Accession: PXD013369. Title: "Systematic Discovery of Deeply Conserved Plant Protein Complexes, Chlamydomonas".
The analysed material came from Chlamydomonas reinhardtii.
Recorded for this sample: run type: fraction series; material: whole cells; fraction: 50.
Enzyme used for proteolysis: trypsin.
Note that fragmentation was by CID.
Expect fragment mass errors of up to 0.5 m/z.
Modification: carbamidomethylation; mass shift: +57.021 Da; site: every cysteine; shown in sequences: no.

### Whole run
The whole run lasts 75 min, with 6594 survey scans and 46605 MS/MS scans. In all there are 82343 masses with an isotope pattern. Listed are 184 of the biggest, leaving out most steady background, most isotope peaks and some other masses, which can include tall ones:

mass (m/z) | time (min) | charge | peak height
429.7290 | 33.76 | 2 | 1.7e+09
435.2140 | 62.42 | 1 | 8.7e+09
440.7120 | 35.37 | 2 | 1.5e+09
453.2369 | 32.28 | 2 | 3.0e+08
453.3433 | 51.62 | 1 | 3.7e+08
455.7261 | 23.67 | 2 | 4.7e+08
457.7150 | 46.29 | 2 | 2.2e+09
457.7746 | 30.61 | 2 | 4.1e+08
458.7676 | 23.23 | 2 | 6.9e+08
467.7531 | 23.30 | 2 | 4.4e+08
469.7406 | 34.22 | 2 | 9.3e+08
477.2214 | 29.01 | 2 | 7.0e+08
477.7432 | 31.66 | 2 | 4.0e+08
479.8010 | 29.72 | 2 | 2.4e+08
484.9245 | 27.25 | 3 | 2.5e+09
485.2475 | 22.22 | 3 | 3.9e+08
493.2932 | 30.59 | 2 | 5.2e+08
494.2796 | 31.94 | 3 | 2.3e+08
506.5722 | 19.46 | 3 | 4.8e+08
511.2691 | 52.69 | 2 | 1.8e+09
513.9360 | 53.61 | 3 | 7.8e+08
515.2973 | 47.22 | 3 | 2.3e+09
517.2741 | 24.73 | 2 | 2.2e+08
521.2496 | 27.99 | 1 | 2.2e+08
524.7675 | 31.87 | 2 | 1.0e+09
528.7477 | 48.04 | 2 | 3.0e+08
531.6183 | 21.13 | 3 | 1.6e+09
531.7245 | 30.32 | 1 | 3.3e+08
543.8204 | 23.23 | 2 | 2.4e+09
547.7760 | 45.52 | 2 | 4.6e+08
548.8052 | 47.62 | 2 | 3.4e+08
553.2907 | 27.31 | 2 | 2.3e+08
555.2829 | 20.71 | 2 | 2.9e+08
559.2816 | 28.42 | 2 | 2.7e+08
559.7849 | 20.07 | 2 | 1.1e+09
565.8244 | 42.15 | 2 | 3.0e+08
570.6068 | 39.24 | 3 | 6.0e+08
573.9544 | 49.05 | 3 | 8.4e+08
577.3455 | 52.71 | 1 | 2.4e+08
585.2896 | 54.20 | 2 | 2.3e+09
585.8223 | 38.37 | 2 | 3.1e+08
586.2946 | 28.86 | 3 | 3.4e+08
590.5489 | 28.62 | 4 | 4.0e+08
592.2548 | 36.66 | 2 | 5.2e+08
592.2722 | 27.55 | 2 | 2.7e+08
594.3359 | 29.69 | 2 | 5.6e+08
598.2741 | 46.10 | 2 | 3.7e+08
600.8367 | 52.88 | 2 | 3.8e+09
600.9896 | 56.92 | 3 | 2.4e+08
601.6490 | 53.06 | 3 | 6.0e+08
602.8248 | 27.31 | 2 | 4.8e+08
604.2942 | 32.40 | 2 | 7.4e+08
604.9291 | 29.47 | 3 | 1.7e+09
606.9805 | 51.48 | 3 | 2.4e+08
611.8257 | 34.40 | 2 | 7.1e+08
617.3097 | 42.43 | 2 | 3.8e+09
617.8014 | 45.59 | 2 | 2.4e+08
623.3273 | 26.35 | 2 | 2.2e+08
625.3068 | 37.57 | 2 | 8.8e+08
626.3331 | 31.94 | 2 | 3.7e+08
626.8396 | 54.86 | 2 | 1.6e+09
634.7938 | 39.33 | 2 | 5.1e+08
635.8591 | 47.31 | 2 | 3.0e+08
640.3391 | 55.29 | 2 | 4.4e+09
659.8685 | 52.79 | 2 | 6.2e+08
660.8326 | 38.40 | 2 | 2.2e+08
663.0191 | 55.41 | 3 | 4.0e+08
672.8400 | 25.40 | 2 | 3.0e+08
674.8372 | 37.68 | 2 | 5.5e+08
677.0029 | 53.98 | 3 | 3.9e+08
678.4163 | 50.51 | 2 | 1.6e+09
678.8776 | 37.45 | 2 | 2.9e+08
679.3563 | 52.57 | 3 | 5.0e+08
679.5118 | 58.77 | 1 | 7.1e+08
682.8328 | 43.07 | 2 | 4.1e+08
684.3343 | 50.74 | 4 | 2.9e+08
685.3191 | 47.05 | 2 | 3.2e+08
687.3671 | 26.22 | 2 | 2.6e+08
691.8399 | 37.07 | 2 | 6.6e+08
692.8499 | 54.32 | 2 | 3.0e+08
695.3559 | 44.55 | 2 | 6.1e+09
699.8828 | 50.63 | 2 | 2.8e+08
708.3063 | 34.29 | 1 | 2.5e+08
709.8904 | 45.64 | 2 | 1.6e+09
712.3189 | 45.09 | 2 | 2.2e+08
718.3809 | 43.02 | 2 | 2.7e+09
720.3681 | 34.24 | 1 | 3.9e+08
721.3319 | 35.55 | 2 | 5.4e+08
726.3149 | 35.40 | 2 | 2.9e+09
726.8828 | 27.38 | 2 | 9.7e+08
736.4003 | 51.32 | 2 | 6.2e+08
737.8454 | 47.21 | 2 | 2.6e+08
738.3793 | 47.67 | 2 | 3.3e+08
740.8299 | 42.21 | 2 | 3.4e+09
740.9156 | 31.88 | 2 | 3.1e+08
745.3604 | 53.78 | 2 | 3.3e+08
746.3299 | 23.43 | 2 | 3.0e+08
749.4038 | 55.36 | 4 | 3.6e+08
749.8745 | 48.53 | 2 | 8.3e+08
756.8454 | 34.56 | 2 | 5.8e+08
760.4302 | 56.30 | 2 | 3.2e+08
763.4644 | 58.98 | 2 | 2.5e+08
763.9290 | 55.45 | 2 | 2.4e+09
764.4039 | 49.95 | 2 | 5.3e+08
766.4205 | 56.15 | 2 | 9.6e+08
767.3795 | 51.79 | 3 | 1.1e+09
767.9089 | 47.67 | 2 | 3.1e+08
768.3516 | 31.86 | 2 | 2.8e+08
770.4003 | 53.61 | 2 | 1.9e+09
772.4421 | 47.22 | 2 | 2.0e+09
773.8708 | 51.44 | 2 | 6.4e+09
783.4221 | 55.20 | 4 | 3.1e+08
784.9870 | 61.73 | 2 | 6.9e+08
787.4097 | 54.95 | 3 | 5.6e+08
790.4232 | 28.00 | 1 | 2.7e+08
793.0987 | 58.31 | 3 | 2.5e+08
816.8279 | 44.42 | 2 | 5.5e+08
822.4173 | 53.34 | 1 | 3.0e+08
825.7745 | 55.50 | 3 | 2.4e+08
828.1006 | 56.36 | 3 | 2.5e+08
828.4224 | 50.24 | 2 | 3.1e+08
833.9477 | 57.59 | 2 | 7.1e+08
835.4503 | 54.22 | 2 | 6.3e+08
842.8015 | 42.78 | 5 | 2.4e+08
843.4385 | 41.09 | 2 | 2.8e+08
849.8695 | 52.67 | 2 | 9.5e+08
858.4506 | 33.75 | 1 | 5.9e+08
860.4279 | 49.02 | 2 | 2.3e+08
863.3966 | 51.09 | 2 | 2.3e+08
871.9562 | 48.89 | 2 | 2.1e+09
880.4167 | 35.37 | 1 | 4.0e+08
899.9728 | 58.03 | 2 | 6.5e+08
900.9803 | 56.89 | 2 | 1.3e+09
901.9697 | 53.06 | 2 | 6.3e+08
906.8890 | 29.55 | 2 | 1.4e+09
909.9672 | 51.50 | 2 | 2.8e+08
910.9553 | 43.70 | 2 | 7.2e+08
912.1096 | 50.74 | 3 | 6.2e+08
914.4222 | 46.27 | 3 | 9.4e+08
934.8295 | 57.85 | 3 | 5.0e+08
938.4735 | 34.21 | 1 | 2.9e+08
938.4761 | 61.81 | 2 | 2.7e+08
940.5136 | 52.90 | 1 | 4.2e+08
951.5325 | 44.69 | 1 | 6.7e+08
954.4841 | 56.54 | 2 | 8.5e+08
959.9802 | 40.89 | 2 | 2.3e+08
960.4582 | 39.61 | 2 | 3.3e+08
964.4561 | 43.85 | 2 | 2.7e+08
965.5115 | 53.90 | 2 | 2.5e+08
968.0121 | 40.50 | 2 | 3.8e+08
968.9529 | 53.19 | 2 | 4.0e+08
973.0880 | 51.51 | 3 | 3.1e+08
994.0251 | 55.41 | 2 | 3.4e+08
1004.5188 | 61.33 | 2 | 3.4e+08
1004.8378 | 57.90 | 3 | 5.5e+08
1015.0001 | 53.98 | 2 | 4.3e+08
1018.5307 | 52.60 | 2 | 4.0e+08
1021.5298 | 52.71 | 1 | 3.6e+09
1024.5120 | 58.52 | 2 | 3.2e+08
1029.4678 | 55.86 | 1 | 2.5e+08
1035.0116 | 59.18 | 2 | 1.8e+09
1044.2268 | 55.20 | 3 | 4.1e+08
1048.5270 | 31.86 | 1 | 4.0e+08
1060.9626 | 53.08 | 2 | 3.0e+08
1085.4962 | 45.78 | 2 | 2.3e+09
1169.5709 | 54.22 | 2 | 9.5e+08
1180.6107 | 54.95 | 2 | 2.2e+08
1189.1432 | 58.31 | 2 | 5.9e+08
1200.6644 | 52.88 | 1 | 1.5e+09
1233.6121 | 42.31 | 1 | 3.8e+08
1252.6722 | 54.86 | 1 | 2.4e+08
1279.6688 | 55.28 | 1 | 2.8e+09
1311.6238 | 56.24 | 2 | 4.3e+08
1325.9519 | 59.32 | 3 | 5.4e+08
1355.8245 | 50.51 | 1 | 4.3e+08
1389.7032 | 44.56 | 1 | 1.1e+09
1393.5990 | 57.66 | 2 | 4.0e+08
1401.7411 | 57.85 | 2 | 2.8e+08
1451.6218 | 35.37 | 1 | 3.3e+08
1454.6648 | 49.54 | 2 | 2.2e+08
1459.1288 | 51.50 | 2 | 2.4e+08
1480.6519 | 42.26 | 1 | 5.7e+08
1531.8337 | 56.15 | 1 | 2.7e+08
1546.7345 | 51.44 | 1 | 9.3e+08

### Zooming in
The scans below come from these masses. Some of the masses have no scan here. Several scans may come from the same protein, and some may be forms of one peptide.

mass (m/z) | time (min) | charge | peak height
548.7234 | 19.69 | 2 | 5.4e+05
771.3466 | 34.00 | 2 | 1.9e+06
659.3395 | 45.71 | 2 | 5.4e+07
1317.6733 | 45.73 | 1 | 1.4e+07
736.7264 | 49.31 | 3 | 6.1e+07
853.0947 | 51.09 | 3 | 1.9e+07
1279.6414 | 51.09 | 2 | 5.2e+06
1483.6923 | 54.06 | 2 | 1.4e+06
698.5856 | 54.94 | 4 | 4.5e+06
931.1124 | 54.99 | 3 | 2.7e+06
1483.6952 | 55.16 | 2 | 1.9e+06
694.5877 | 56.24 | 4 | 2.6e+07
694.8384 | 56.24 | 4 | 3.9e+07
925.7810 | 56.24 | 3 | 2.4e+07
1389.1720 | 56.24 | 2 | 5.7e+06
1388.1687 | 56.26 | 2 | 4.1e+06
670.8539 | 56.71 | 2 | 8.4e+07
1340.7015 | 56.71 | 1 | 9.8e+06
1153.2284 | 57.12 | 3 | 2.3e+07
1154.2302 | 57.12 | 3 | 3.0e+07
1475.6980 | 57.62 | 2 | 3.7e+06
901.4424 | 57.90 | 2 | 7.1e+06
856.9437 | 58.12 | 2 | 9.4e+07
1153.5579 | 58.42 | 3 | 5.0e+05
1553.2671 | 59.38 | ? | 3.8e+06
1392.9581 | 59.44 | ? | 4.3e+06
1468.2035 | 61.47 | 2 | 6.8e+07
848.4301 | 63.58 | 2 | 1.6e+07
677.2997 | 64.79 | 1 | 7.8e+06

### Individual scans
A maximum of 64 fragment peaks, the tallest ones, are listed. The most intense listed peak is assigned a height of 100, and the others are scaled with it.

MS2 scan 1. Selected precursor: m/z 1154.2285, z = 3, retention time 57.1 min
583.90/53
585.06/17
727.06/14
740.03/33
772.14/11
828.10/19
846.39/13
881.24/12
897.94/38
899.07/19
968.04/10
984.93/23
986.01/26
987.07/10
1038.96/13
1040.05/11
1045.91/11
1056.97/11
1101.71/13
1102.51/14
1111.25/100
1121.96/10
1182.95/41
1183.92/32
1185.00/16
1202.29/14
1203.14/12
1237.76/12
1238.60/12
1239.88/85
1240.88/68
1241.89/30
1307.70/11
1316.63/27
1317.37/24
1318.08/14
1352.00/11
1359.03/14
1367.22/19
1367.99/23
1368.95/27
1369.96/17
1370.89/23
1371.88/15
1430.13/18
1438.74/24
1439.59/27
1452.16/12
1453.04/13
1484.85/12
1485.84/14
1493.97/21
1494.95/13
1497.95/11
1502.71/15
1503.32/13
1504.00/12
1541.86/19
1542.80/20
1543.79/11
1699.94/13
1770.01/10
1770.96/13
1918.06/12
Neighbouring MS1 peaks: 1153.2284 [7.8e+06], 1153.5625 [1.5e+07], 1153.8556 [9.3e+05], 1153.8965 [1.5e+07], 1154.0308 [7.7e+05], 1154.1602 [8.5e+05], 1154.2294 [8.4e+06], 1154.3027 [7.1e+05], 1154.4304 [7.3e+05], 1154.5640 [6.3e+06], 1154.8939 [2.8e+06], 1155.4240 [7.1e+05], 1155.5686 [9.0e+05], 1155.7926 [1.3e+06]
Ranked matches:
- AVNGITGLTGTAVN[Deamidated]VQAMAFGNMGPTSGTGVCFTR picked at isotope +2 0.40
- AVNGITGLTGTAVNVQ[Deamidated]AMAFGNMGPTSGTGVCFTR picked at isotope +2 0.25
- AVNGITGLTGTAVNVQAMAFGN[Deamidated]MGPTSGTGVCFTR picked at isotope +2 0.25
Protein: pyruvate, phosphate dikinase (CHLRE_17g734548v5, A0A2K3CR97)
Marked peaks (top candidate):
984.93 y9
986.01 b11
987.07 b11 iso1
1056.97 b12
1182.95 y11
1183.92 y11 iso1
1202.29 y23^2+
1237.76 y24^2+
1238.60 b26^2+
1239.88 y12
1240.88 y12 iso1
1352.00 b15-H2O or b29-H2O^2+
1370.89 y13
1371.88 y13 iso1
1430.13 b31-H2O^2+
1484.85 y14
1485.84 y14 iso1
1497.95 b16
1541.86 y15
1542.80 y15 iso1

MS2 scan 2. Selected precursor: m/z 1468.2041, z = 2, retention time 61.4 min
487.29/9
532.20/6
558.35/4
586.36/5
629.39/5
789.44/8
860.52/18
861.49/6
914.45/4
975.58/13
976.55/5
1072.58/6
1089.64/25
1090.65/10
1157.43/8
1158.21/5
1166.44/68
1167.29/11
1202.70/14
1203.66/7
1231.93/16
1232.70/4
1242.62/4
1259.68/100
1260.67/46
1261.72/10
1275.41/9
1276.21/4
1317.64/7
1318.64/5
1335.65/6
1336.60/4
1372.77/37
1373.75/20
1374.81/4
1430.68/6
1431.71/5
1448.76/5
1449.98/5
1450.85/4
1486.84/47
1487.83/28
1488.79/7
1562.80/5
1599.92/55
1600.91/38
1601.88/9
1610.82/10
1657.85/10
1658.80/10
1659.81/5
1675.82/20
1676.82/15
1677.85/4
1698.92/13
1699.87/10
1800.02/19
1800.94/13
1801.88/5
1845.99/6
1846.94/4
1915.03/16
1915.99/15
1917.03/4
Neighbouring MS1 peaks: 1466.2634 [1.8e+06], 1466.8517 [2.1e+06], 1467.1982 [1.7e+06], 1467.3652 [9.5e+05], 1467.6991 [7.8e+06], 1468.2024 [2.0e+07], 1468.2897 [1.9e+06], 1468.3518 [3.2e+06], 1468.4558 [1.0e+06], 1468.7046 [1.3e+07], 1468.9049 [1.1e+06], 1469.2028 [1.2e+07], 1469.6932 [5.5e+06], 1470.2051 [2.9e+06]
Ranked matches:
- SGAAVSMPGMMDTVLNLGLNDACAAGLAAR picked at isotope +1 0.99
Protein: pyruvate, phosphate dikinase (CHLRE_17g734548v5, A0A2K3CR97)
Marked peaks:
487.29 y5
558.35 y6
586.36 b7-H2O
629.39 y7
789.44 y8
860.52 y9
975.58 y10
976.55 y10 iso1
1072.58 y11-NH3
1089.64 y11
1090.65 y11 iso1
1166.44 y23^2+
1202.70 y12
1203.66 y12 iso1
1231.93 y24^2+
1242.62 y13-NH3
1259.68 y13
1260.67 y13 iso1
1275.41 y25^2+
1317.64 b14-H2O
1335.65 b14
1336.60 b14 iso1
1372.77 y14
1373.75 y14 iso1
1430.68 b15-H2O
1448.76 b15
1486.84 y15
1487.83 y15 iso1
1562.80 b16
1599.92 y16
1600.91 y16 iso1
1657.85 b17-H2O
1675.82 b17
1676.82 b17 iso1
1698.92 y17
1699.87 y17 iso1
1800.02 y18
1800.94 y18 iso1
1845.99 b19
1846.94 b19 iso1
1915.03 y19
1915.99 y19 iso1

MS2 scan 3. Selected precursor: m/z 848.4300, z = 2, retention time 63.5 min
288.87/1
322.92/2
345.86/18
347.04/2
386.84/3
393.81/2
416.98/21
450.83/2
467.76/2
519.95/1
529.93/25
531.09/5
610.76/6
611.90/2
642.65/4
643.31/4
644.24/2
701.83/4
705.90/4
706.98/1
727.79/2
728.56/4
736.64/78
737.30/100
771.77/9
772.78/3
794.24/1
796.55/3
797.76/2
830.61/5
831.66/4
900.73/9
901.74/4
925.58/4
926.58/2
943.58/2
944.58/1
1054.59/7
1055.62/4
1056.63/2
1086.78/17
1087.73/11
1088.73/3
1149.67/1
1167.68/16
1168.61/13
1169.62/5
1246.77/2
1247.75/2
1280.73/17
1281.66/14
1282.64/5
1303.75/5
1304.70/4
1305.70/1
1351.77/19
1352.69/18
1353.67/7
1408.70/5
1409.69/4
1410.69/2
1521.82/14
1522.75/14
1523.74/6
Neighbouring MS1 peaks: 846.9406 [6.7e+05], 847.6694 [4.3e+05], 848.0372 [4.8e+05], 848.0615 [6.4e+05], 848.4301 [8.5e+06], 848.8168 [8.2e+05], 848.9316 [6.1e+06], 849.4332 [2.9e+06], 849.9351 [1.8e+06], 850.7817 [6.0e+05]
Ranked matches:
- [Gln->pyro-Glu]-QLPAGCWEEILAGLR 0.99
Protein: pyruvate, phosphate dikinase (CHLRE_17g734548v5, A0A2K3CR97)
Marked peaks:
450.83 y8^2+
642.65 y6
736.64 y13^2+
771.77 y7
772.78 y7 iso1
796.55 b7
900.73 y8
901.74 y8 iso1
925.58 b8
926.58 b8 iso1
1054.59 b9
1055.62 b9 iso1
1086.78 y9
1087.73 y9 iso1
1149.67 b10-H2O
1167.68 b10
1168.61 b10 iso1
1246.77 y10
1247.75 y10 iso1
1280.73 b11
1281.66 b11 iso1
1303.75 y11
1304.70 y11 iso1
1351.77 b12
1352.69 b12 iso1
1408.70 b13
1409.69 b13 iso1
1521.82 b14
1522.75 b14 iso1

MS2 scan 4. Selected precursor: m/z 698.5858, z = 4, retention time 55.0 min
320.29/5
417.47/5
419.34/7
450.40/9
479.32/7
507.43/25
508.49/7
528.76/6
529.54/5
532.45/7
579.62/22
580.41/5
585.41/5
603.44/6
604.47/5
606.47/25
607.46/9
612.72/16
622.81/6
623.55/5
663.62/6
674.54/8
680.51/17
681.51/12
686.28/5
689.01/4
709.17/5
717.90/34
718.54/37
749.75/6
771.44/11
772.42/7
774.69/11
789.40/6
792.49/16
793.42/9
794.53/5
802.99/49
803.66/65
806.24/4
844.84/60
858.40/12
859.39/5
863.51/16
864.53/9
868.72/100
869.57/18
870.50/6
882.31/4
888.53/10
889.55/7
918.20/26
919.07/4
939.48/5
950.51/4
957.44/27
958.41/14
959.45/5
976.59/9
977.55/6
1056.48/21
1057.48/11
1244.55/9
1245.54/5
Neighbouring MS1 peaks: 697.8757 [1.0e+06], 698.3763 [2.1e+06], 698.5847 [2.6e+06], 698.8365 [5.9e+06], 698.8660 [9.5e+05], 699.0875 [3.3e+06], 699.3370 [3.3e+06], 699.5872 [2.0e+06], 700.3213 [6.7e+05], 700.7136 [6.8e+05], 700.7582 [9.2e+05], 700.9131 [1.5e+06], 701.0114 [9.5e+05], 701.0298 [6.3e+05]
Ranked matches:
- FLDM[Oxidation]YGDVVMGIPHHLFEEQLER 0.99
Protein: pyruvate, phosphate dikinase (CHLRE_17g734548v5, A0A2K3CR97)
Marked peaks:
532.45 y8^2+
579.62 y14^3+
612.72 y15^3+
622.81 b11^2+
686.28 b5
717.90 y11^2+
774.69 y12^2+
792.49 b20^3+
802.99 y13^2+
844.84 y21^3+
858.40 b7
859.39 b7 iso1
868.72 y14^2+
918.20 y15^2+
939.48 b8-H2O
950.51 y7
957.44 b8
958.41 b8 iso1
1056.48 b9
1057.48 b9 iso1
1244.55 b11
1245.54 b11 iso1

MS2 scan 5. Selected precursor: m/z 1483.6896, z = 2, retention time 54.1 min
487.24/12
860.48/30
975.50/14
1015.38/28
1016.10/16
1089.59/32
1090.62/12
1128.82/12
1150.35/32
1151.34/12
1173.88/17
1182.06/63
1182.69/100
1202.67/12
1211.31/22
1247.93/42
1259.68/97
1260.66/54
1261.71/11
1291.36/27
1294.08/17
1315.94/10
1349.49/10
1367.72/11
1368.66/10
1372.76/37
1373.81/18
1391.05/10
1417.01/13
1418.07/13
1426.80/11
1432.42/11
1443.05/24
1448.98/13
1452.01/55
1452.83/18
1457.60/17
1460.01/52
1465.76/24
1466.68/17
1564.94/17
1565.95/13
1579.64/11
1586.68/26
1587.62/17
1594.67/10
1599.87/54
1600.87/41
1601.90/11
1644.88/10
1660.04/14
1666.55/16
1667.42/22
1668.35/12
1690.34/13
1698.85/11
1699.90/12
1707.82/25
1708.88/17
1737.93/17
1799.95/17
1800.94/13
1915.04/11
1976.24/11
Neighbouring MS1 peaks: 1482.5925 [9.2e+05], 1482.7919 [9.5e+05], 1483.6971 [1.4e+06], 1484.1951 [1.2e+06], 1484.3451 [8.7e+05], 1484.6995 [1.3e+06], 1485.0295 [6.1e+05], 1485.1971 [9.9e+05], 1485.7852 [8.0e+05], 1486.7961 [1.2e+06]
Ranked matches:
- SGAAVSMPGM[Oxidation]M[Oxidation]DTVLNLGLNDACAAGLAAR 0.60
- SGAAVSM[Oxidation]PGMM[Oxidation]DTVLNLGLNDACAAGLAAR 0.15
- SGAAVSM[Oxidation]PGM[Oxidation]MDTVLNLGLNDACAAGLAAR 0.10
The doubt is over which residue is modified.
Protein: pyruvate, phosphate dikinase (CHLRE_17g734548v5, A0A2K3CR97)
Marked peaks (top candidate):
487.24 y5
860.48 y9
975.50 y10
1089.59 y11
1090.62 y11 iso1
1182.06 y23^2+
1202.67 y12
1247.93 y24^2+
1259.68 y13
1260.66 y13 iso1
1291.36 y25^2+
1349.49 b14-H2O
1372.76 y14
1373.81 y14 iso1
1594.67 b16
1599.87 y16
1600.87 y16 iso1
1698.85 y17
1699.90 y17 iso1
1707.82 b17
1708.88 b17 iso1
1799.95 y18
1800.94 y18 iso1
1915.04 y19

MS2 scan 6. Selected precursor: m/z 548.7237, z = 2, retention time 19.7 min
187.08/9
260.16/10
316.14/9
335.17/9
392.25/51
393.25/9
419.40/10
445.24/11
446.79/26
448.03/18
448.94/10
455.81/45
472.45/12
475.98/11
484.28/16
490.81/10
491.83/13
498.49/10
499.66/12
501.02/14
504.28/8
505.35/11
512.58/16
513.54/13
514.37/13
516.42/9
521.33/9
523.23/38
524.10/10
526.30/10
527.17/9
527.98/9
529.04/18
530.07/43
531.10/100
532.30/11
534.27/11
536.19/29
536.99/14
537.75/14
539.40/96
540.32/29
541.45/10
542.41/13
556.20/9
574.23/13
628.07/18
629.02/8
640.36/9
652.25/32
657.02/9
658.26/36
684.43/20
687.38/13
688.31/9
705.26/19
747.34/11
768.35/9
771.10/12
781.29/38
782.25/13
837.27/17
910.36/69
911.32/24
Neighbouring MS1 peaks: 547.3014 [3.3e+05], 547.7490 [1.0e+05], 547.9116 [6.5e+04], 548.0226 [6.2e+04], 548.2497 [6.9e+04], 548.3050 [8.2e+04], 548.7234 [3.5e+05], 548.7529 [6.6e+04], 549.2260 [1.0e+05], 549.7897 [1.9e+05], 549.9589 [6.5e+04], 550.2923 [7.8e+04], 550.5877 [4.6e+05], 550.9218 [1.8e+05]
Ranked matches:
- SVEEEMGCR 0.99
Protein: pyruvate, phosphate dikinase (CHLRE_17g734548v5, A0A2K3CR97)
Marked peaks:
187.08 b2
316.14 b3
335.17 y2
392.25 y3
393.25 y3 iso1
445.24 b4
455.81 y7^2+
505.35 y8^2+
523.23 y4
524.10 y4 iso1
539.40 parent-H2O^2+
556.20 b5-H2O
574.23 b5
652.25 y5
705.26 b6
781.29 y6
782.25 y6 iso1
910.36 y7
911.32 y7 iso1

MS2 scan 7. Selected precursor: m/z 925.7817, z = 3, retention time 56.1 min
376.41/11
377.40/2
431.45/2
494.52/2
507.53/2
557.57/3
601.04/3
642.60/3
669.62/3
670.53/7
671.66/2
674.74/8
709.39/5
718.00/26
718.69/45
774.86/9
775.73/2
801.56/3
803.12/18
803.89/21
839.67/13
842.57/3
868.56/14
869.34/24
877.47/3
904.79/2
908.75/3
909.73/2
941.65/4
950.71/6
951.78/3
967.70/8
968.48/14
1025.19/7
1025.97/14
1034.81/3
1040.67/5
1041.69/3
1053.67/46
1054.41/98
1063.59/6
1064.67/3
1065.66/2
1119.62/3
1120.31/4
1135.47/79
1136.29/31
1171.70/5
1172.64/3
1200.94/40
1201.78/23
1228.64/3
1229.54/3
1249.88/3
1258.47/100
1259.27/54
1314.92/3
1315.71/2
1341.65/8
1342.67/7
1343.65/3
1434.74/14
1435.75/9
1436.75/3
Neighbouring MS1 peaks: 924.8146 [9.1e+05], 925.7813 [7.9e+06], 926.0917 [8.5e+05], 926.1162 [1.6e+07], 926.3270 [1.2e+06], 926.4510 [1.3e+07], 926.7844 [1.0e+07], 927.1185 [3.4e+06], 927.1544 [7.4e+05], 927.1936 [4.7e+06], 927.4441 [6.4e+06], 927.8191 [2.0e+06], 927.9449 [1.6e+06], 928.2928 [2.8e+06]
Compared with scan 4, the neutral mass is about 15.99 Da lighter. Shared peaks include scan 4's y7, y11^2+, y12^2+, y13^2+ and y14^2+. Moved by the same mass: that scan's b5 to 670.53, b7 to 842.57, b8 to 941.65, b9 to 1040.67, b11 to 1228.64.
Ranked matches:
- FLDMYGDVVMGIPHHLFEEQLER 0.99
Protein: pyruvate, phosphate dikinase (CHLRE_17g734548v5, A0A2K3CR97)
Marked peaks:
376.41 b3
377.40 b3 iso1
507.53 b4
601.04 y9^2+
669.62 y10^2+
670.53 b5
718.00 y11^2+
774.86 y12^2+
803.12 y13^2+
842.57 b7
868.56 y14^2+
941.65 b8
950.71 y7
951.78 y7 iso1
967.70 y16^2+
1025.19 y17^2+
1040.67 b9
1041.69 b9 iso1
1053.67 y18^2+
1063.59 y8
1064.67 y8 iso1
1135.47 y19^2+
1171.70 b10
1172.64 b10 iso1
1200.94 y20^2+ or y9
1228.64 b11
1258.47 y21^2+
1314.92 y22^2+
1341.65 b12
1342.67 b12 iso1
1434.74 y11
1435.75 y11 iso1

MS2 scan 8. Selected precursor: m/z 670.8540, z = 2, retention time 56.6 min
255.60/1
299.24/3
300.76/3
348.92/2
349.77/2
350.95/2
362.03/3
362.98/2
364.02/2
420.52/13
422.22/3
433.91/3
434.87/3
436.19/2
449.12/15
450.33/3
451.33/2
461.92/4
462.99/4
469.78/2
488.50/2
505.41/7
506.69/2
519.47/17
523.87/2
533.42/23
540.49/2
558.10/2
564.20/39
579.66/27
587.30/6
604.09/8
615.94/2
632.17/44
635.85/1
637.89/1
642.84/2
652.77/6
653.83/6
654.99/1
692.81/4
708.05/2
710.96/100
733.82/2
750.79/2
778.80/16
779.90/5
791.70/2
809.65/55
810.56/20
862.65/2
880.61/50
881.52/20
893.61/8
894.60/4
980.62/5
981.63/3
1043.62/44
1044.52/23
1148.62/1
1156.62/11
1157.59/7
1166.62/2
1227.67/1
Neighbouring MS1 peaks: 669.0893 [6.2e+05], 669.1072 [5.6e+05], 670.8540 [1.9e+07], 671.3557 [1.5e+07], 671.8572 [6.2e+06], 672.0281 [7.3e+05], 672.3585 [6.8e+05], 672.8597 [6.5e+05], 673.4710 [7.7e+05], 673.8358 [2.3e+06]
Ranked matches:
- LAIYAVFDSWR 0.99
Protein: pyruvate, phosphate dikinase (CHLRE_17g734548v5, A0A2K3CR97)
Marked peaks:
778.80 b7
779.90 b7 iso1
791.70 y6-H2O
809.65 y6
810.56 y6 iso1
880.61 y7
881.52 y7 iso1
893.61 b8
894.60 b8 iso1
980.62 b9
981.63 b9 iso1
1043.62 y8
1044.52 y8 iso1
1156.62 y9
1157.59 y9 iso1

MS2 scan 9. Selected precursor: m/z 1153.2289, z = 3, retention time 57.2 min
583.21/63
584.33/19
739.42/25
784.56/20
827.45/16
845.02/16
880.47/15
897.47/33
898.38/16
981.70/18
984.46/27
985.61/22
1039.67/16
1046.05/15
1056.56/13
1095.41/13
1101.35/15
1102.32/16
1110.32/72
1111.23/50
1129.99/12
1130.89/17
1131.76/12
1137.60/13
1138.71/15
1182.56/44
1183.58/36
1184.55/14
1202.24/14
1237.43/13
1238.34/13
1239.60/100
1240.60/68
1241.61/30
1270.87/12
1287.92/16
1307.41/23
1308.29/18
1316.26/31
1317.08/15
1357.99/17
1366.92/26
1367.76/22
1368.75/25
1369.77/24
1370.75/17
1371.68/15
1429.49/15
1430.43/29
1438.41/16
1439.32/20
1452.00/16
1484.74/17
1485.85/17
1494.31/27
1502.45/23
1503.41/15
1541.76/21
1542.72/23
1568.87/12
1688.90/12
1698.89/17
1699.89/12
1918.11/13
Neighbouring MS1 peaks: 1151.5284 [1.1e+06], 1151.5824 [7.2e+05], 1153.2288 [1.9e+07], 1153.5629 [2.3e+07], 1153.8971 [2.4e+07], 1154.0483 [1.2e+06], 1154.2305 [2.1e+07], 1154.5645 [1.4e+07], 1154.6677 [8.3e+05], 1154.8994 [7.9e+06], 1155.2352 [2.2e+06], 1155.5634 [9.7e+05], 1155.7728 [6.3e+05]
Ranked matches:
- AVNGITGLTGTAVNVQAMAFGNMGPTSGTGVCFTR 0.99
Protein: pyruvate, phosphate dikinase (CHLRE_17g734548v5, A0A2K3CR97)
Marked peaks:
583.21 y4
584.33 y4 iso1
739.42 y6
784.56 b17^2+
827.45 b9
845.02 y16^2+
880.47 y17^2+ or y8-NH3
897.47 y8
898.38 y8 iso1
981.70 y19^2+
984.46 y9
1056.56 b12
1110.32 b23^2+
1137.60 b13-H2O
1138.71 b24^2+ or b13-NH3
1182.56 y11
1183.58 y11 iso1
1237.43 y24^2+ or b26^2+
1239.60 y12
1240.60 y12 iso1
1287.92 y25^2+
1316.26 y26^2+
1366.92 y27^2+
1368.75 b15
1369.77 b15 iso1
1438.41 b31^2+
1452.00 y29^2+
1484.74 y14
1485.85 y14 iso1
1502.45 y30^2+
1541.76 y15
1542.72 y15 iso1
1688.90 y16
1698.89 b18
1699.89 b18 iso1

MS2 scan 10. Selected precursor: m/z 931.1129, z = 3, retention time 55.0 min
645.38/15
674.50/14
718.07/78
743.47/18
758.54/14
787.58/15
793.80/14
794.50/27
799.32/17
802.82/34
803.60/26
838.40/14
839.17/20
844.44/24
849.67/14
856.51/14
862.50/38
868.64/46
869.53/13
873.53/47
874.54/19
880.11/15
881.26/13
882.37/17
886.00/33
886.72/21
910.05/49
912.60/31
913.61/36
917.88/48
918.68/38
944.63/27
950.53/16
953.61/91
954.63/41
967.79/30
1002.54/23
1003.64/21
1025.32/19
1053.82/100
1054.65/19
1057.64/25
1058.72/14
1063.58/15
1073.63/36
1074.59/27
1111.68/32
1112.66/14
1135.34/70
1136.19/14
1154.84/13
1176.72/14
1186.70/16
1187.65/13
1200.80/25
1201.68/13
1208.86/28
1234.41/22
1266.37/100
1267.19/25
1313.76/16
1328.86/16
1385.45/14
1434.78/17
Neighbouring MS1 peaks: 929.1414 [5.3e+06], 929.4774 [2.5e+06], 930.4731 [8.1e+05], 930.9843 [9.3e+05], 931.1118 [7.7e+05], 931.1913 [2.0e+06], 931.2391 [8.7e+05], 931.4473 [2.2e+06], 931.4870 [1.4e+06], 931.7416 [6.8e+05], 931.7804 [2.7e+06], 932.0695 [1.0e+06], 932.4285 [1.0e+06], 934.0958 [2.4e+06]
Same neutral mass as scan 4, in a different charge state and at about the same time. Shared peaks include scan 4's y7, y11^2+, y13^2+, y14^2+ and y15^2+.
Ranked matches:
- FLDM[Oxidation]YGDVVMGIPHHLFEEQLER 0.99
Protein: pyruvate, phosphate dikinase (CHLRE_17g734548v5, A0A2K3CR97)
Marked peaks:
674.50 y5
718.07 y11^2+
743.47 b6
787.58 b14-H2O^2+
802.82 y13^2+
868.64 y14^2+
882.37 y22^3+
912.60 b16-H2O^2+
917.88 y15^2+
950.53 y7
967.79 y16^2+
1025.32 y17^2+
1053.82 y18^2+
1063.58 y8
1135.34 y19^2+
1208.86 y20^2+
1266.37 y21^2+
1434.78 y11

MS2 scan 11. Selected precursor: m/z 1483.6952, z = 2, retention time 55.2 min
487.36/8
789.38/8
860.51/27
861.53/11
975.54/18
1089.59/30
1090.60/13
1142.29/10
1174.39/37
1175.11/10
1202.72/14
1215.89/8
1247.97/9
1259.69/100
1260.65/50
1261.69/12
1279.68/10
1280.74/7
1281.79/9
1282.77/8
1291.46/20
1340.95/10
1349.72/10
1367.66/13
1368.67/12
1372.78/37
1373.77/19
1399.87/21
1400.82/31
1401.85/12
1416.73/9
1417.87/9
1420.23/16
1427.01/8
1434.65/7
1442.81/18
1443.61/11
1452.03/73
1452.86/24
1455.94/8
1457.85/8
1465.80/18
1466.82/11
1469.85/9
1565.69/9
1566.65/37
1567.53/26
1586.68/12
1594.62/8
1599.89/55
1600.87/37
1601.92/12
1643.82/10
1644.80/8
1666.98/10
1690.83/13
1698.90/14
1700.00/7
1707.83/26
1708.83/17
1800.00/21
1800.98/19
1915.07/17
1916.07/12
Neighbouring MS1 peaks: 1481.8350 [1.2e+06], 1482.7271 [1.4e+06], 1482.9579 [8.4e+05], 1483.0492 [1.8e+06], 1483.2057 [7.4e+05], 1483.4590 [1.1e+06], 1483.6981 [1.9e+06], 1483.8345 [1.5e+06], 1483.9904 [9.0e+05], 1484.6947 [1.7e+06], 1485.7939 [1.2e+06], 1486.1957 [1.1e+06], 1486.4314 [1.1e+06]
Ranked matches:
- SGAAVSM[Oxidation]PGMM[Oxidation]DTVLNLGLNDACAAGLAAR 0.55
- SGAAVSM[Oxidation]PGM[Oxidation]MDTVLNLGLNDACAAGLAAR 0.40
- SGAAVSMPGM[Oxidation]M[Oxidation]DTVLNLGLNDACAAGLAAR 0.05
The doubt is over which residue is modified.
Protein: pyruvate, phosphate dikinase (CHLRE_17g734548v5, A0A2K3CR97)
Marked peaks (top candidate):
487.36 y5
789.38 y8
860.51 y9
861.53 y9 iso1
975.54 y10
1089.59 y11
1090.60 y11 iso1
1174.39 y23^2+
1202.72 y12
1259.69 y13
1260.65 y13 iso1
1340.95 y26^2+
1349.72 b14-H2O
1367.66 b14
1368.67 b14 iso1
1372.78 y14
1373.77 y14 iso1
1469.85 y15-NH3
1594.62 b16
1599.89 y16
1600.87 y16 iso1
1690.83 b17-NH3
1698.90 y17
1700.00 y17 iso1
1707.83 b17
1708.83 b17 iso1
1800.00 y18
1800.98 y18 iso1
1915.07 y19
1916.07 y19 iso1

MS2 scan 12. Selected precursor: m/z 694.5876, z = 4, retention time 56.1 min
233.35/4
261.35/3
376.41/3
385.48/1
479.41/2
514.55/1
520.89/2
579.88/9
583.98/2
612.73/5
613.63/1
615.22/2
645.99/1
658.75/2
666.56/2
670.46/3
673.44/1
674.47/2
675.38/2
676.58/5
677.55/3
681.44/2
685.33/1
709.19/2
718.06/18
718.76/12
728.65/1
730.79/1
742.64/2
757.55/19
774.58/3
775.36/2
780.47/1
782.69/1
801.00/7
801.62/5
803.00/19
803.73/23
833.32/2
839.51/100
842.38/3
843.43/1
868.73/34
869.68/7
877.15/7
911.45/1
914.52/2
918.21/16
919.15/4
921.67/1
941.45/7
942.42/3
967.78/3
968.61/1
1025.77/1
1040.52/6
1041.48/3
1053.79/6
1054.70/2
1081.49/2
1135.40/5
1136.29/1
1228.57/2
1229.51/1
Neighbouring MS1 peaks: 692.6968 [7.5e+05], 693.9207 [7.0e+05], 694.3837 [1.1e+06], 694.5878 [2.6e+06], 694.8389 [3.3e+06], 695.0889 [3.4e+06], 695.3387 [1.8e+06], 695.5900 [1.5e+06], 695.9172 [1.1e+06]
Same neutral mass as scan 7, in a different charge state and at about the same time. Recurring here: scan 7's b11, y11^2+, y12^2+, y13^2+, y14^2+, y16^2+, y18^2+ and y19^2+.
Ranked matches:
- FLDMYGDVVMGIPHHLFEEQLER 0.99
Protein: pyruvate, phosphate dikinase (CHLRE_17g734548v5, A0A2K3CR97)
Marked peaks:
261.35 b2
376.41 b3
670.46 b5
718.06 y11^2+
774.58 y12^2+
801.00 y20^3+
803.00 y13^2+
839.51 y21^3+
842.38 b7
843.43 b7 iso1
868.73 y14^2+
918.21 y15^2+
941.45 b8
942.42 b8 iso1
967.78 y16^2+
1040.52 b9
1041.48 b9 iso1
1053.79 y18^2+
1135.40 y19^2+
1228.57 b11
1229.51 b11 iso1

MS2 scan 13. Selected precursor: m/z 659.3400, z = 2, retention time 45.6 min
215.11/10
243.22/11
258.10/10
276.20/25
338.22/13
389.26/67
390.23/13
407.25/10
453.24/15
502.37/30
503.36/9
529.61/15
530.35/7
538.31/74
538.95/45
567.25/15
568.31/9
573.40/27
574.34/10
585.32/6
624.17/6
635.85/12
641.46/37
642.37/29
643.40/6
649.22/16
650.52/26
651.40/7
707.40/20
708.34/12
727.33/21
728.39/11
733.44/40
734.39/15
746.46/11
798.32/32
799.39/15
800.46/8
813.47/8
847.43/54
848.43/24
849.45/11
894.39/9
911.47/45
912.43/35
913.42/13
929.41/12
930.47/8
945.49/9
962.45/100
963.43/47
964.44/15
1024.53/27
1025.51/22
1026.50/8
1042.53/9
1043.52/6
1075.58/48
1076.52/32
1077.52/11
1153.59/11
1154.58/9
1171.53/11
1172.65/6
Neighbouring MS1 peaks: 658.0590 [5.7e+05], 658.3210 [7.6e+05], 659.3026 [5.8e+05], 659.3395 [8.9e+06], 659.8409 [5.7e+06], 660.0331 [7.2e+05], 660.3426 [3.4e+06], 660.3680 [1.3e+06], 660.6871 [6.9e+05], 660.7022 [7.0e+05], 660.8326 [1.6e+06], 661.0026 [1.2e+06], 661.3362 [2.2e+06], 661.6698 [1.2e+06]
Ranked matches:
- ELLDNCALLEK 0.99
Protein: pyruvate, phosphate dikinase (CHLRE_17g734548v5, A0A2K3CR97)
Marked peaks:
215.11 a2
243.22 b2
276.20 y2
338.22 b3-H2O
389.26 y3
390.23 y3 iso1
453.24 b4-H2O
502.37 y4
503.36 y4 iso1
538.31 y9^2+
567.25 b5-H2O
573.40 y5
574.34 y5 iso1
585.32 b5
650.52 parent-H2O^2+
727.33 b6-H2O
728.39 b6-H2O iso1
733.44 y6
734.39 y6 iso1
798.32 b7-H2O
847.43 y7
848.43 y7 iso1
911.47 b8-H2O
929.41 b8
930.47 b8 iso1
945.49 y8-NH3
962.45 y8
963.43 y8 iso1
1024.53 b9-H2O
1042.53 b9
1043.52 b9 iso1
1075.58 y9
1076.52 y9 iso1
1153.59 b10-H2O
1171.53 b10
1172.65 b10 iso1

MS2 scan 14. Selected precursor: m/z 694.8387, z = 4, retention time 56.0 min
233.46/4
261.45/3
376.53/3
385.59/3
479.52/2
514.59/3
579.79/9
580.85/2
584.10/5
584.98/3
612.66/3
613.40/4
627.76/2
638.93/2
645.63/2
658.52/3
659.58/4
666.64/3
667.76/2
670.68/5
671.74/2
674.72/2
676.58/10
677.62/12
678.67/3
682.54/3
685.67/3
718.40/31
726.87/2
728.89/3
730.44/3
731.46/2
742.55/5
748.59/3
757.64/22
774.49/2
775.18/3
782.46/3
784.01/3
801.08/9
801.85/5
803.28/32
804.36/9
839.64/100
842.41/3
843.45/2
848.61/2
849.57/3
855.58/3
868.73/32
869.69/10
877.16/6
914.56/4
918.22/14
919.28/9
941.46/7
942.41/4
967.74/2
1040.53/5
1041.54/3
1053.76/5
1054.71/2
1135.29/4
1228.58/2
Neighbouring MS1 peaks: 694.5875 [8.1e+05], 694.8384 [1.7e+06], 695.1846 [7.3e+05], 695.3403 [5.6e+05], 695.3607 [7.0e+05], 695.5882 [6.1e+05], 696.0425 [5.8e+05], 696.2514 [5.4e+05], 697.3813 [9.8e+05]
Ranked matches:
- FLDMYGDVVMGIPHHLFEEQLER picked at isotope +1 0.95
Protein: pyruvate, phosphate dikinase (CHLRE_17g734548v5, A0A2K3CR97)
Marked peaks:
774.49 y12^2+
801.08 y20^3+
803.28 y6 or y13^2+
842.41 b7
868.73 y14^2+
918.22 y15^2+
941.46 b8
942.41 b8 iso1
967.74 y16^2+
1040.53 b9
1041.54 b9 iso1
1053.76 y18^2+
1135.29 y19^2+
1228.58 b11

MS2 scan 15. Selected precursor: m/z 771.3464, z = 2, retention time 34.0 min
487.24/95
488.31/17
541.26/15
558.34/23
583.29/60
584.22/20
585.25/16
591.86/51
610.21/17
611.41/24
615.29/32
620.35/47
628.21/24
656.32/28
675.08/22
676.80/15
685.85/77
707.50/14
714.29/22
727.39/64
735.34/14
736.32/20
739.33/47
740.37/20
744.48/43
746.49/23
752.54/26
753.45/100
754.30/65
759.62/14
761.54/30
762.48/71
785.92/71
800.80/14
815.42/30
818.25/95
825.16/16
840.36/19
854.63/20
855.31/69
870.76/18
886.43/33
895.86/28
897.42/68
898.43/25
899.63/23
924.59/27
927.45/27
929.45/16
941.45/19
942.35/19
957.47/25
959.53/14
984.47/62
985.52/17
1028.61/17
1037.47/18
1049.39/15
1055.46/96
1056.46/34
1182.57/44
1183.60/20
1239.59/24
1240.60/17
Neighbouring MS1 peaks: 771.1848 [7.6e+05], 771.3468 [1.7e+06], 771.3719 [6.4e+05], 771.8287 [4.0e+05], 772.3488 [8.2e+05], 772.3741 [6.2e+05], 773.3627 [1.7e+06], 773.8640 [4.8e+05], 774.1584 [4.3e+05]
Compared with scan 9, the neutral mass is about 1915.99 Da lighter. Recurring here: that scan's y4, y6, y8, y9, y11 and y12.
Ranked matches:
- GNMGPTSGTGVCFTR 0.99
Protein: pyruvate, phosphate dikinase (CHLRE_17g734548v5, A0A2K3CR97)
Marked peaks:
541.26 b6-NH3
558.34 b6
583.29 y4
584.22 y4 iso1
591.86 y11^2+
620.35 y12^2+
628.21 b7-NH3
685.85 y13^2+
739.33 y6
740.37 y6 iso1
762.48 parent-H2O^2+
840.36 y7
897.42 y8
898.43 y8 iso1
941.45 b11-H2O
942.35 b11-NH3
959.53 b11
984.47 y9
985.52 y9 iso1
1182.57 y11
1183.60 y11 iso1
1239.59 y12
1240.60 y12 iso1

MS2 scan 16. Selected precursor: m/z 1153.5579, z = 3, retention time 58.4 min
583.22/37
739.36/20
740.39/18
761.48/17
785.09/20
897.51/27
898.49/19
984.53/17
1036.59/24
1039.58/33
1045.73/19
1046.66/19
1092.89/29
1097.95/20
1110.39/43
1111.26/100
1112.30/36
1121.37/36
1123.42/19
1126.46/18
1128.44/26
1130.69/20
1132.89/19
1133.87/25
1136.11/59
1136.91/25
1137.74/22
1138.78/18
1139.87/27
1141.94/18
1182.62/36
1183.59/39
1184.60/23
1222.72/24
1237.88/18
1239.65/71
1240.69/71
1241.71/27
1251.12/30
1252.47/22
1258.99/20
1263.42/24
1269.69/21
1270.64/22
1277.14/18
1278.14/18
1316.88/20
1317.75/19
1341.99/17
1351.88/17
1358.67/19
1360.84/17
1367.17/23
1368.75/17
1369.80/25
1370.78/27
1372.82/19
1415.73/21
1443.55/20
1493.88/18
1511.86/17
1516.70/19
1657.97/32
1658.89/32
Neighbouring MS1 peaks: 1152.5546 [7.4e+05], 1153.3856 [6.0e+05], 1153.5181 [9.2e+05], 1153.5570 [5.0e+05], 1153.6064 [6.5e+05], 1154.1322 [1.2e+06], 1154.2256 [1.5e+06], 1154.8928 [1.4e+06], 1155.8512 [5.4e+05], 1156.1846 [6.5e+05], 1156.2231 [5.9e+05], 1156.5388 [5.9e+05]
Ranked matches:
- AVNGITGLTGTAVN[Deamidated]VQAMAFGNMGPTSGTGVCFTR 0.25
- AVN[Deamidated]GITGLTGTAVNVQAMAFGNMGPTSGTGVCFTR 0.25
- AVNGITGLTGTAVNVQ[Deamidated]AMAFGNMGPTSGTGVCFTR 0.10
- AVNGITGLTGTAVNVQAMAFGN[Deamidated]MGPTSGTGVCFTR 0.05
The doubt is over which residue is modified.
Protein: pyruvate, phosphate dikinase (CHLRE_17g734548v5, A0A2K3CR97), if the peptide is right
Marked peaks (top candidate):
583.22 y4
739.36 y6
785.09 b17^2+
897.51 y8
898.49 y8 iso1
984.53 y9
1039.58 b12-NH3
1045.73 y20^2+
1110.39 b23^2+
1182.62 y11
1237.88 y24^2+
1239.65 y12
1270.64 b14
1316.88 y26^2+
1351.88 b29-H2O^2+ or b15-H2O
1360.84 b29^2+
1367.17 y27^2+
1369.80 b15
1370.78 y13
1493.88 y30-H2O^2+

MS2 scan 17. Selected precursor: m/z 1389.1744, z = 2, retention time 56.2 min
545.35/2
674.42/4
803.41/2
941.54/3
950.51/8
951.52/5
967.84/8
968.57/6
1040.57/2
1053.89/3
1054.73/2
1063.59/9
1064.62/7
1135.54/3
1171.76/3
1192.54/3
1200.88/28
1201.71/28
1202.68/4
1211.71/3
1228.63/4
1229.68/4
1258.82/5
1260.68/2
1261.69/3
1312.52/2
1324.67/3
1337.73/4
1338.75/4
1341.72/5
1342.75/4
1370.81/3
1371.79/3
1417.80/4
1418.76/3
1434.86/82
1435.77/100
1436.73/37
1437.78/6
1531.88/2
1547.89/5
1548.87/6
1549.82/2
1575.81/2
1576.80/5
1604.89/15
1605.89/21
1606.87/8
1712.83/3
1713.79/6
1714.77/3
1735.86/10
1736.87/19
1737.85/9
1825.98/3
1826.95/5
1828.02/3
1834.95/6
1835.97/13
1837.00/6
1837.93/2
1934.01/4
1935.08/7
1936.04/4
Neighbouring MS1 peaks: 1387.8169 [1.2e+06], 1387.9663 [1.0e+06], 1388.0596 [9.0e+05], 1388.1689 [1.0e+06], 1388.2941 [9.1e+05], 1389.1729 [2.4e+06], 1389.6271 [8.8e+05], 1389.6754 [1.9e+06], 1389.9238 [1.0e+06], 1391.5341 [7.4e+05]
Ranked matches:
- FLDMYGDVVMGIPHHLFEEQLER picked at isotope +2 0.75
- FLDMYGDVVMGIPHHLFEEQ[Deamidated]LER picked at isotope +1 0.25
Either deamidation, or the instrument picked a heavier isotope.
Protein: pyruvate, phosphate dikinase (CHLRE_17g734548v5, A0A2K3CR97)
Marked peaks (top candidate):
545.35 y4
674.42 y5
803.41 y6
941.54 b8
950.51 y7
951.52 y7 iso1
967.84 y16^2+
1040.57 b9
1063.59 y8
1064.62 y8 iso1
1200.88 y20^2+
1228.63 b11
1229.68 b11 iso1
1324.67 b12-NH3
1337.73 y10
1338.75 y10 iso1
1341.72 b12
1342.75 b12 iso1
1417.80 y11-NH3
1418.76 y11-NH3 iso1
1434.86 y11
1547.89 y12
1548.87 y12 iso1
1575.81 b14
1604.89 y13
1712.83 b15
1735.86 y14
1825.98 b16
1834.95 y15
1934.01 y16

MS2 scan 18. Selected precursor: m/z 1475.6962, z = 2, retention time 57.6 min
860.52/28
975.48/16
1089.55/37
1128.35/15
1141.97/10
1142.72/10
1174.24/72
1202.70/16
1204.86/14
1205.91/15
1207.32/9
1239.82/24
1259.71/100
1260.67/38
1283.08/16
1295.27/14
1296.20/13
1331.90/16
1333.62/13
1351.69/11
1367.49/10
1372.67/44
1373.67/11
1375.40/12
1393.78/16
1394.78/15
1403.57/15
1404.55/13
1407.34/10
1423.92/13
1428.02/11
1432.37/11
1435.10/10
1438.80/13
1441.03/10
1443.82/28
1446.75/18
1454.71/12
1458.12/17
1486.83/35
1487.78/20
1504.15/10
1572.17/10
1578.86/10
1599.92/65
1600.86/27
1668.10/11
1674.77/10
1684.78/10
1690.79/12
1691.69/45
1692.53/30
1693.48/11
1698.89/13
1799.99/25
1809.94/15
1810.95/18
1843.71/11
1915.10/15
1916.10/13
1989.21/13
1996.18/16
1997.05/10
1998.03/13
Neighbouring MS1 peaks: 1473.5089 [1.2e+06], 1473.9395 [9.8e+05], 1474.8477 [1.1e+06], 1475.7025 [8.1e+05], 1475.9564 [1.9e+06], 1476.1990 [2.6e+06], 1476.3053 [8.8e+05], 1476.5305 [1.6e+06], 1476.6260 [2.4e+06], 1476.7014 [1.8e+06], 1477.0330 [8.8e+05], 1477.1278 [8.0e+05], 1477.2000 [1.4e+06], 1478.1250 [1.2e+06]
Ranked matches:
- SGAAVSMPGMM[Oxidation]DTVLNLGLNDACAAGLAAR 0.55
- SGAAVSMPGM[Oxidation]MDTVLNLGLNDACAAGLAAR 0.40
The doubt is over which residue is modified.
Protein: pyruvate, phosphate dikinase (CHLRE_17g734548v5, A0A2K3CR97)
Marked peaks (top candidate):
860.52 y9
975.48 y10
1089.55 y11
1174.24 y23^2+
1202.70 y12
1239.82 y24^2+
1259.71 y13
1260.67 y13 iso1
1333.62 b14-H2O
1351.69 b14
1372.67 y14
1373.67 y14 iso1
1432.37 y29^2+
1446.75 b15-H2O
1486.83 y15
1487.78 y15 iso1
1578.86 b16
1599.92 y16
1600.86 y16 iso1
1674.77 b17-NH3
1691.69 b17
1692.53 b17 iso1
1698.89 y17
1799.99 y18
1915.10 y19
1916.10 y19 iso1

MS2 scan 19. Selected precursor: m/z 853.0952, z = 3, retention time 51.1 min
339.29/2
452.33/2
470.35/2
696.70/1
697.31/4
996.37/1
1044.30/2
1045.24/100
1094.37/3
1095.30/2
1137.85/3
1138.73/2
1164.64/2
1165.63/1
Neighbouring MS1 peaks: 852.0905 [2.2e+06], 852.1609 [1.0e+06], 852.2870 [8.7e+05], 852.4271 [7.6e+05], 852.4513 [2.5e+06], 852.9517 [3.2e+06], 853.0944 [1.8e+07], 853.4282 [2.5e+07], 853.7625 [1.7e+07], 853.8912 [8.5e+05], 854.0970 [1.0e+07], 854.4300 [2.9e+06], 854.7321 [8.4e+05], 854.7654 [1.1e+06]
Ranked matches:
- IGLSVPPGLTITTDTCAEFHTNGR 0.60
Protein: pyruvate, phosphate dikinase (CHLRE_17g734548v5, A0A2K3CR97), if the peptide is right
Marked peaks:
452.33 b5-H2O
470.35 b5
1094.37 y20^2+
1137.85 y21^2+

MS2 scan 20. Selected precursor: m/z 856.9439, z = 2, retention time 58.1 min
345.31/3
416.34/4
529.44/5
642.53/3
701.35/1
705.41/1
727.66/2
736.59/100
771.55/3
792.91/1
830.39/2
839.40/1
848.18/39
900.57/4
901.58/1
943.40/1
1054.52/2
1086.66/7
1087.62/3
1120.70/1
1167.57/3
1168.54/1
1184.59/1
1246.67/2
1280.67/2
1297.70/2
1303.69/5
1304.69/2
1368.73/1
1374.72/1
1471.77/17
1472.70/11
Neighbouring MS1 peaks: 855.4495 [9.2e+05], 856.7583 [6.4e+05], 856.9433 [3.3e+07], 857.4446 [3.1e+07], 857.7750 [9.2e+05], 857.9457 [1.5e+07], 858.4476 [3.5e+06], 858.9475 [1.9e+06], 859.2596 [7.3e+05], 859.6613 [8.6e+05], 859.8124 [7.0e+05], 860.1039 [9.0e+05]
Compared with scan 3, this peptide measures about 17.03 Da heavier. Shared peaks include that scan's y6, y7, y8, y9, y10, y11 and y13^2+. Shifted by that mass: that scan's b10 to 1184.59, b11 to 1297.70, b12 to 1368.73.
Ranked matches:
- QLPAGCWEEILAGLR 0.99
Protein: pyruvate, phosphate dikinase (CHLRE_17g734548v5, A0A2K3CR97)
Marked peaks:
345.31 y3
416.34 y4
529.44 y5
642.53 y6
736.59 y13^2+
771.55 y7
848.18 parent-H2O^2+
900.57 y8
901.58 y8 iso1
1054.52 b9-NH3
1086.66 y9
1087.62 y9 iso1
1167.57 b10-NH3
1168.54 b10-NH3 iso1
1184.59 b10
1246.67 y10
1280.67 b11-NH3
1297.70 b11
1303.69 y11
1304.69 y11 iso1
1368.73 b12
1471.77 y13
1472.70 y13 iso1

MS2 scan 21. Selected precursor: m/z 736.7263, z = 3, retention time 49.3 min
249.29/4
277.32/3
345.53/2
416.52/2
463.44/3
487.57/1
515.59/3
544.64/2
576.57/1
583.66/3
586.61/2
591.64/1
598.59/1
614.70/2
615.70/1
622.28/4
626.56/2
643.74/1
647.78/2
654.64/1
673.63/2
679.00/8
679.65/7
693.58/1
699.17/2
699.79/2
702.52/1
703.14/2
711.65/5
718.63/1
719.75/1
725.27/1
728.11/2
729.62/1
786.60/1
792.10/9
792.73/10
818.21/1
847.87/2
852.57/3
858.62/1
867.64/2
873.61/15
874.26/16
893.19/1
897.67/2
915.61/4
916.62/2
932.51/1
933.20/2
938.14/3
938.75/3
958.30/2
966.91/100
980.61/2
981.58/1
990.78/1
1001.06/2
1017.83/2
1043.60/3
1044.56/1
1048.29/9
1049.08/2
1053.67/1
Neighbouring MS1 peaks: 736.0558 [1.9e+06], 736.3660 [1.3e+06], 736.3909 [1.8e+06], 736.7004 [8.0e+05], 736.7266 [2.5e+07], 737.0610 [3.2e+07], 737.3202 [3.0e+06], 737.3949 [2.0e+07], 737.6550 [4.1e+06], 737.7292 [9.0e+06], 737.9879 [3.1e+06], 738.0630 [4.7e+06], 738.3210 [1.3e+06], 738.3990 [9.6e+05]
Ranked matches: no confident match

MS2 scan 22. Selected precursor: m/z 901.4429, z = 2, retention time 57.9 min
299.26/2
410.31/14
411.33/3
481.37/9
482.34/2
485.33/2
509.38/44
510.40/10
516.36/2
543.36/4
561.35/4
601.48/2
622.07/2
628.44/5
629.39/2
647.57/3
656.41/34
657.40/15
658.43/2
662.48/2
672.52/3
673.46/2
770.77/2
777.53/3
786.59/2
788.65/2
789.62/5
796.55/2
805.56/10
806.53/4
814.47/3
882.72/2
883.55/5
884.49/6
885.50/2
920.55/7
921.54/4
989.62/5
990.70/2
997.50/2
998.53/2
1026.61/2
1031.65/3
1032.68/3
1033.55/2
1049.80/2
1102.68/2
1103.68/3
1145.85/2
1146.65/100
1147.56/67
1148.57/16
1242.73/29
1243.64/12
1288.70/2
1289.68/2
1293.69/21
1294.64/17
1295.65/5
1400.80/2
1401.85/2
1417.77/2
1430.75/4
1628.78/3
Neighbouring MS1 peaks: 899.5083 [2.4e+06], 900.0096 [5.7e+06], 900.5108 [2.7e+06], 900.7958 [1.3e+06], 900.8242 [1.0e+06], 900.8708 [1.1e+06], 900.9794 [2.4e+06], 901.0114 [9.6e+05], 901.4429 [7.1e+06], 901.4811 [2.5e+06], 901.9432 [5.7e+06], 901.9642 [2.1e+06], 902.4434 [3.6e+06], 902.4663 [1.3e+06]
Ranked matches:
- [Gln->pyro-Glu]-QLGQVFPEDPYEQLR 0.99
Protein: pyruvate, phosphate dikinase (CHLRE_17g734548v5, A0A2K3CR97)
Marked peaks:
410.31 b4
411.33 b4 iso1
481.37 a5
509.38 b5
510.40 b5 iso1
628.44 a6
647.57 y10^2+
656.41 b6
657.40 b6 iso1
789.62 y13^2+
805.56 y6
806.53 y6 iso1
920.55 y7
921.54 y7 iso1
997.50 b9
1031.65 y8-H2O
1146.65 y9
1147.56 y9 iso1
1293.69 y10
1294.64 y10 iso1

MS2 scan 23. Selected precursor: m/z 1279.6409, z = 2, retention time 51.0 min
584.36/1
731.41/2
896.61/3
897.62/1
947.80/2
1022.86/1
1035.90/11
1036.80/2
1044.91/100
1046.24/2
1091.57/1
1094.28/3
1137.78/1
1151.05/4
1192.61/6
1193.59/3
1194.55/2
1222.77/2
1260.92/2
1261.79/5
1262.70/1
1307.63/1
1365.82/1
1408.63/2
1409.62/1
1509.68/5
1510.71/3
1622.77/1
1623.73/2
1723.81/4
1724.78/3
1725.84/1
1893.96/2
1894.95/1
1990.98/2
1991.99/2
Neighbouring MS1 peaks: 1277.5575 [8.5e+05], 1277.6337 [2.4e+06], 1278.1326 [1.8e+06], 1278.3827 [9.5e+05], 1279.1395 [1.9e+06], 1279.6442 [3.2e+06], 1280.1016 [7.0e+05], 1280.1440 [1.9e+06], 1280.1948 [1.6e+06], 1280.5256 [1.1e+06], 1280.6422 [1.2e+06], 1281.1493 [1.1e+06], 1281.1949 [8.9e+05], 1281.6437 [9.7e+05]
Ranked matches:
- IGLSVPPGLTITTDTCAEFHTNGR picked at isotope +1 0.99
Protein: pyruvate, phosphate dikinase (CHLRE_17g734548v5, A0A2K3CR97)
Marked peaks:
584.36 y5
731.41 y6
1035.90 y19-H2O^2+ or y19-NH3^2+
1044.91 y19^2+
1091.57 y9
1094.28 y20^2+
1192.61 y10
1193.59 y10 iso1
1307.63 y11
1365.82 b14
1509.68 y13
1510.71 y13 iso1
1723.81 y15
1724.78 y15 iso1
1990.98 y18
1991.99 y18 iso1

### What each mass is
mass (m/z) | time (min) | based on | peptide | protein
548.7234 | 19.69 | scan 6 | SVEEEMGCR | pyruvate, phosphate dikinase (A0A2K3CR97)
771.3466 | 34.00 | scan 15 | GNMGPTSGTGVCFTR | pyruvate, phosphate dikinase (A0A2K3CR97)
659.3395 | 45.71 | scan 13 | ELLDNCALLEK | pyruvate, phosphate dikinase (A0A2K3CR97)
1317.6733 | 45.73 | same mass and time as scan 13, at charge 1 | ELLDNCALLEK | pyruvate, phosphate dikinase (A0A2K3CR97)
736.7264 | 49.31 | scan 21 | no label | -
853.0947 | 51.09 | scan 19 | IGLSVPPGLTITTDTCAEFHTNGR (uncertain) | pyruvate, phosphate dikinase (A0A2K3CR97), if the peptide is right
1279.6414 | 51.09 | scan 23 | IGLSVPPGLTITTDTCAEFHTNGR picked at isotope +1 | pyruvate, phosphate dikinase (A0A2K3CR97)
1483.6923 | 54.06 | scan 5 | SGAAVSMPGM[Oxidation]M[Oxidation]DTVLNLGLNDACAAGLAAR (site uncertain) | pyruvate, phosphate dikinase (A0A2K3CR97)
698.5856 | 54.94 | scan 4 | FLDM[Oxidation]YGDVVMGIPHHLFEEQLER | pyruvate, phosphate dikinase (A0A2K3CR97)
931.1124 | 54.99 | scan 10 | FLDM[Oxidation]YGDVVMGIPHHLFEEQLER | pyruvate, phosphate dikinase (A0A2K3CR97)
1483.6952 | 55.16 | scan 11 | SGAAVSM[Oxidation]PGMM[Oxidation]DTVLNLGLNDACAAGLAAR (site uncertain) | pyruvate, phosphate dikinase (A0A2K3CR97)
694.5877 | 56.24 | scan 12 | FLDMYGDVVMGIPHHLFEEQLER | pyruvate, phosphate dikinase (A0A2K3CR97)
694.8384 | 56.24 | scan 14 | FLDMYGDVVMGIPHHLFEEQLER picked at isotope +1 | pyruvate, phosphate dikinase (A0A2K3CR97)
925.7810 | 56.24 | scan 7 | FLDMYGDVVMGIPHHLFEEQLER | pyruvate, phosphate dikinase (A0A2K3CR97)
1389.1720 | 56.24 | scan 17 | FLDMYGDVVMGIPHHLFEEQLER picked at isotope +2 (uncertain) | pyruvate, phosphate dikinase (A0A2K3CR97)
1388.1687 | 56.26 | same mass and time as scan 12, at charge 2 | FLDMYGDVVMGIPHHLFEEQLER | pyruvate, phosphate dikinase (A0A2K3CR97)
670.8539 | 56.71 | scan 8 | LAIYAVFDSWR | pyruvate, phosphate dikinase (A0A2K3CR97)
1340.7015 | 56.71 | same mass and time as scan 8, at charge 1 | LAIYAVFDSWR | pyruvate, phosphate dikinase (A0A2K3CR97)
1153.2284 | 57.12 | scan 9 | AVNGITGLTGTAVNVQAMAFGNMGPTSGTGVCFTR | pyruvate, phosphate dikinase (A0A2K3CR97)
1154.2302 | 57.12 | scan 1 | AVNGITGLTGTAVN[Deamidated]VQAMAFGNMGPTSGTGVCFTR picked at isotope +2 (uncertain) | pyruvate, phosphate dikinase (A0A2K3CR97)
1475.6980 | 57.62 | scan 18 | SGAAVSMPGMM[Oxidation]DTVLNLGLNDACAAGLAAR (site uncertain) | pyruvate, phosphate dikinase (A0A2K3CR97)
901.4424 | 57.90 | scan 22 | [Gln->pyro-Glu]-QLGQVFPEDPYEQLR | pyruvate, phosphate dikinase (A0A2K3CR97)
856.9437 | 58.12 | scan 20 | QLPAGCWEEILAGLR | pyruvate, phosphate dikinase (A0A2K3CR97)
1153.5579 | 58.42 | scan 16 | AVNGITGLTGTAVN[Deamidated]VQAMAFGNMGPTSGTGVCFTR (only a guess) | pyruvate, phosphate dikinase (A0A2K3CR97), if the peptide is right
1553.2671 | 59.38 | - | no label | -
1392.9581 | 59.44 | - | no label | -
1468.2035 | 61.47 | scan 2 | SGAAVSMPGMMDTVLNLGLNDACAAGLAAR picked at isotope +1 | pyruvate, phosphate dikinase (A0A2K3CR97)
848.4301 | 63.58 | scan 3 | [Gln->pyro-Glu]-QLPAGCWEEILAGLR | pyruvate, phosphate dikinase (A0A2K3CR97)
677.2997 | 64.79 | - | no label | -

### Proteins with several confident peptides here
- Scans 1, 2, 3, 4, 5, 6, 7, 8, 9, 10, 11, 12, 13, 14, 15, 17, 18, 20, 22 and 23: 10 peptides of pyruvate, phosphate dikinase (CHLRE_17g734548v5, A0A2K3CR97). These scans cover residues 116-163, 177-206, 220-242, 273-298, 307-341 and 386-396 of its 967 residues. Scans 16 and 19 may belong here too.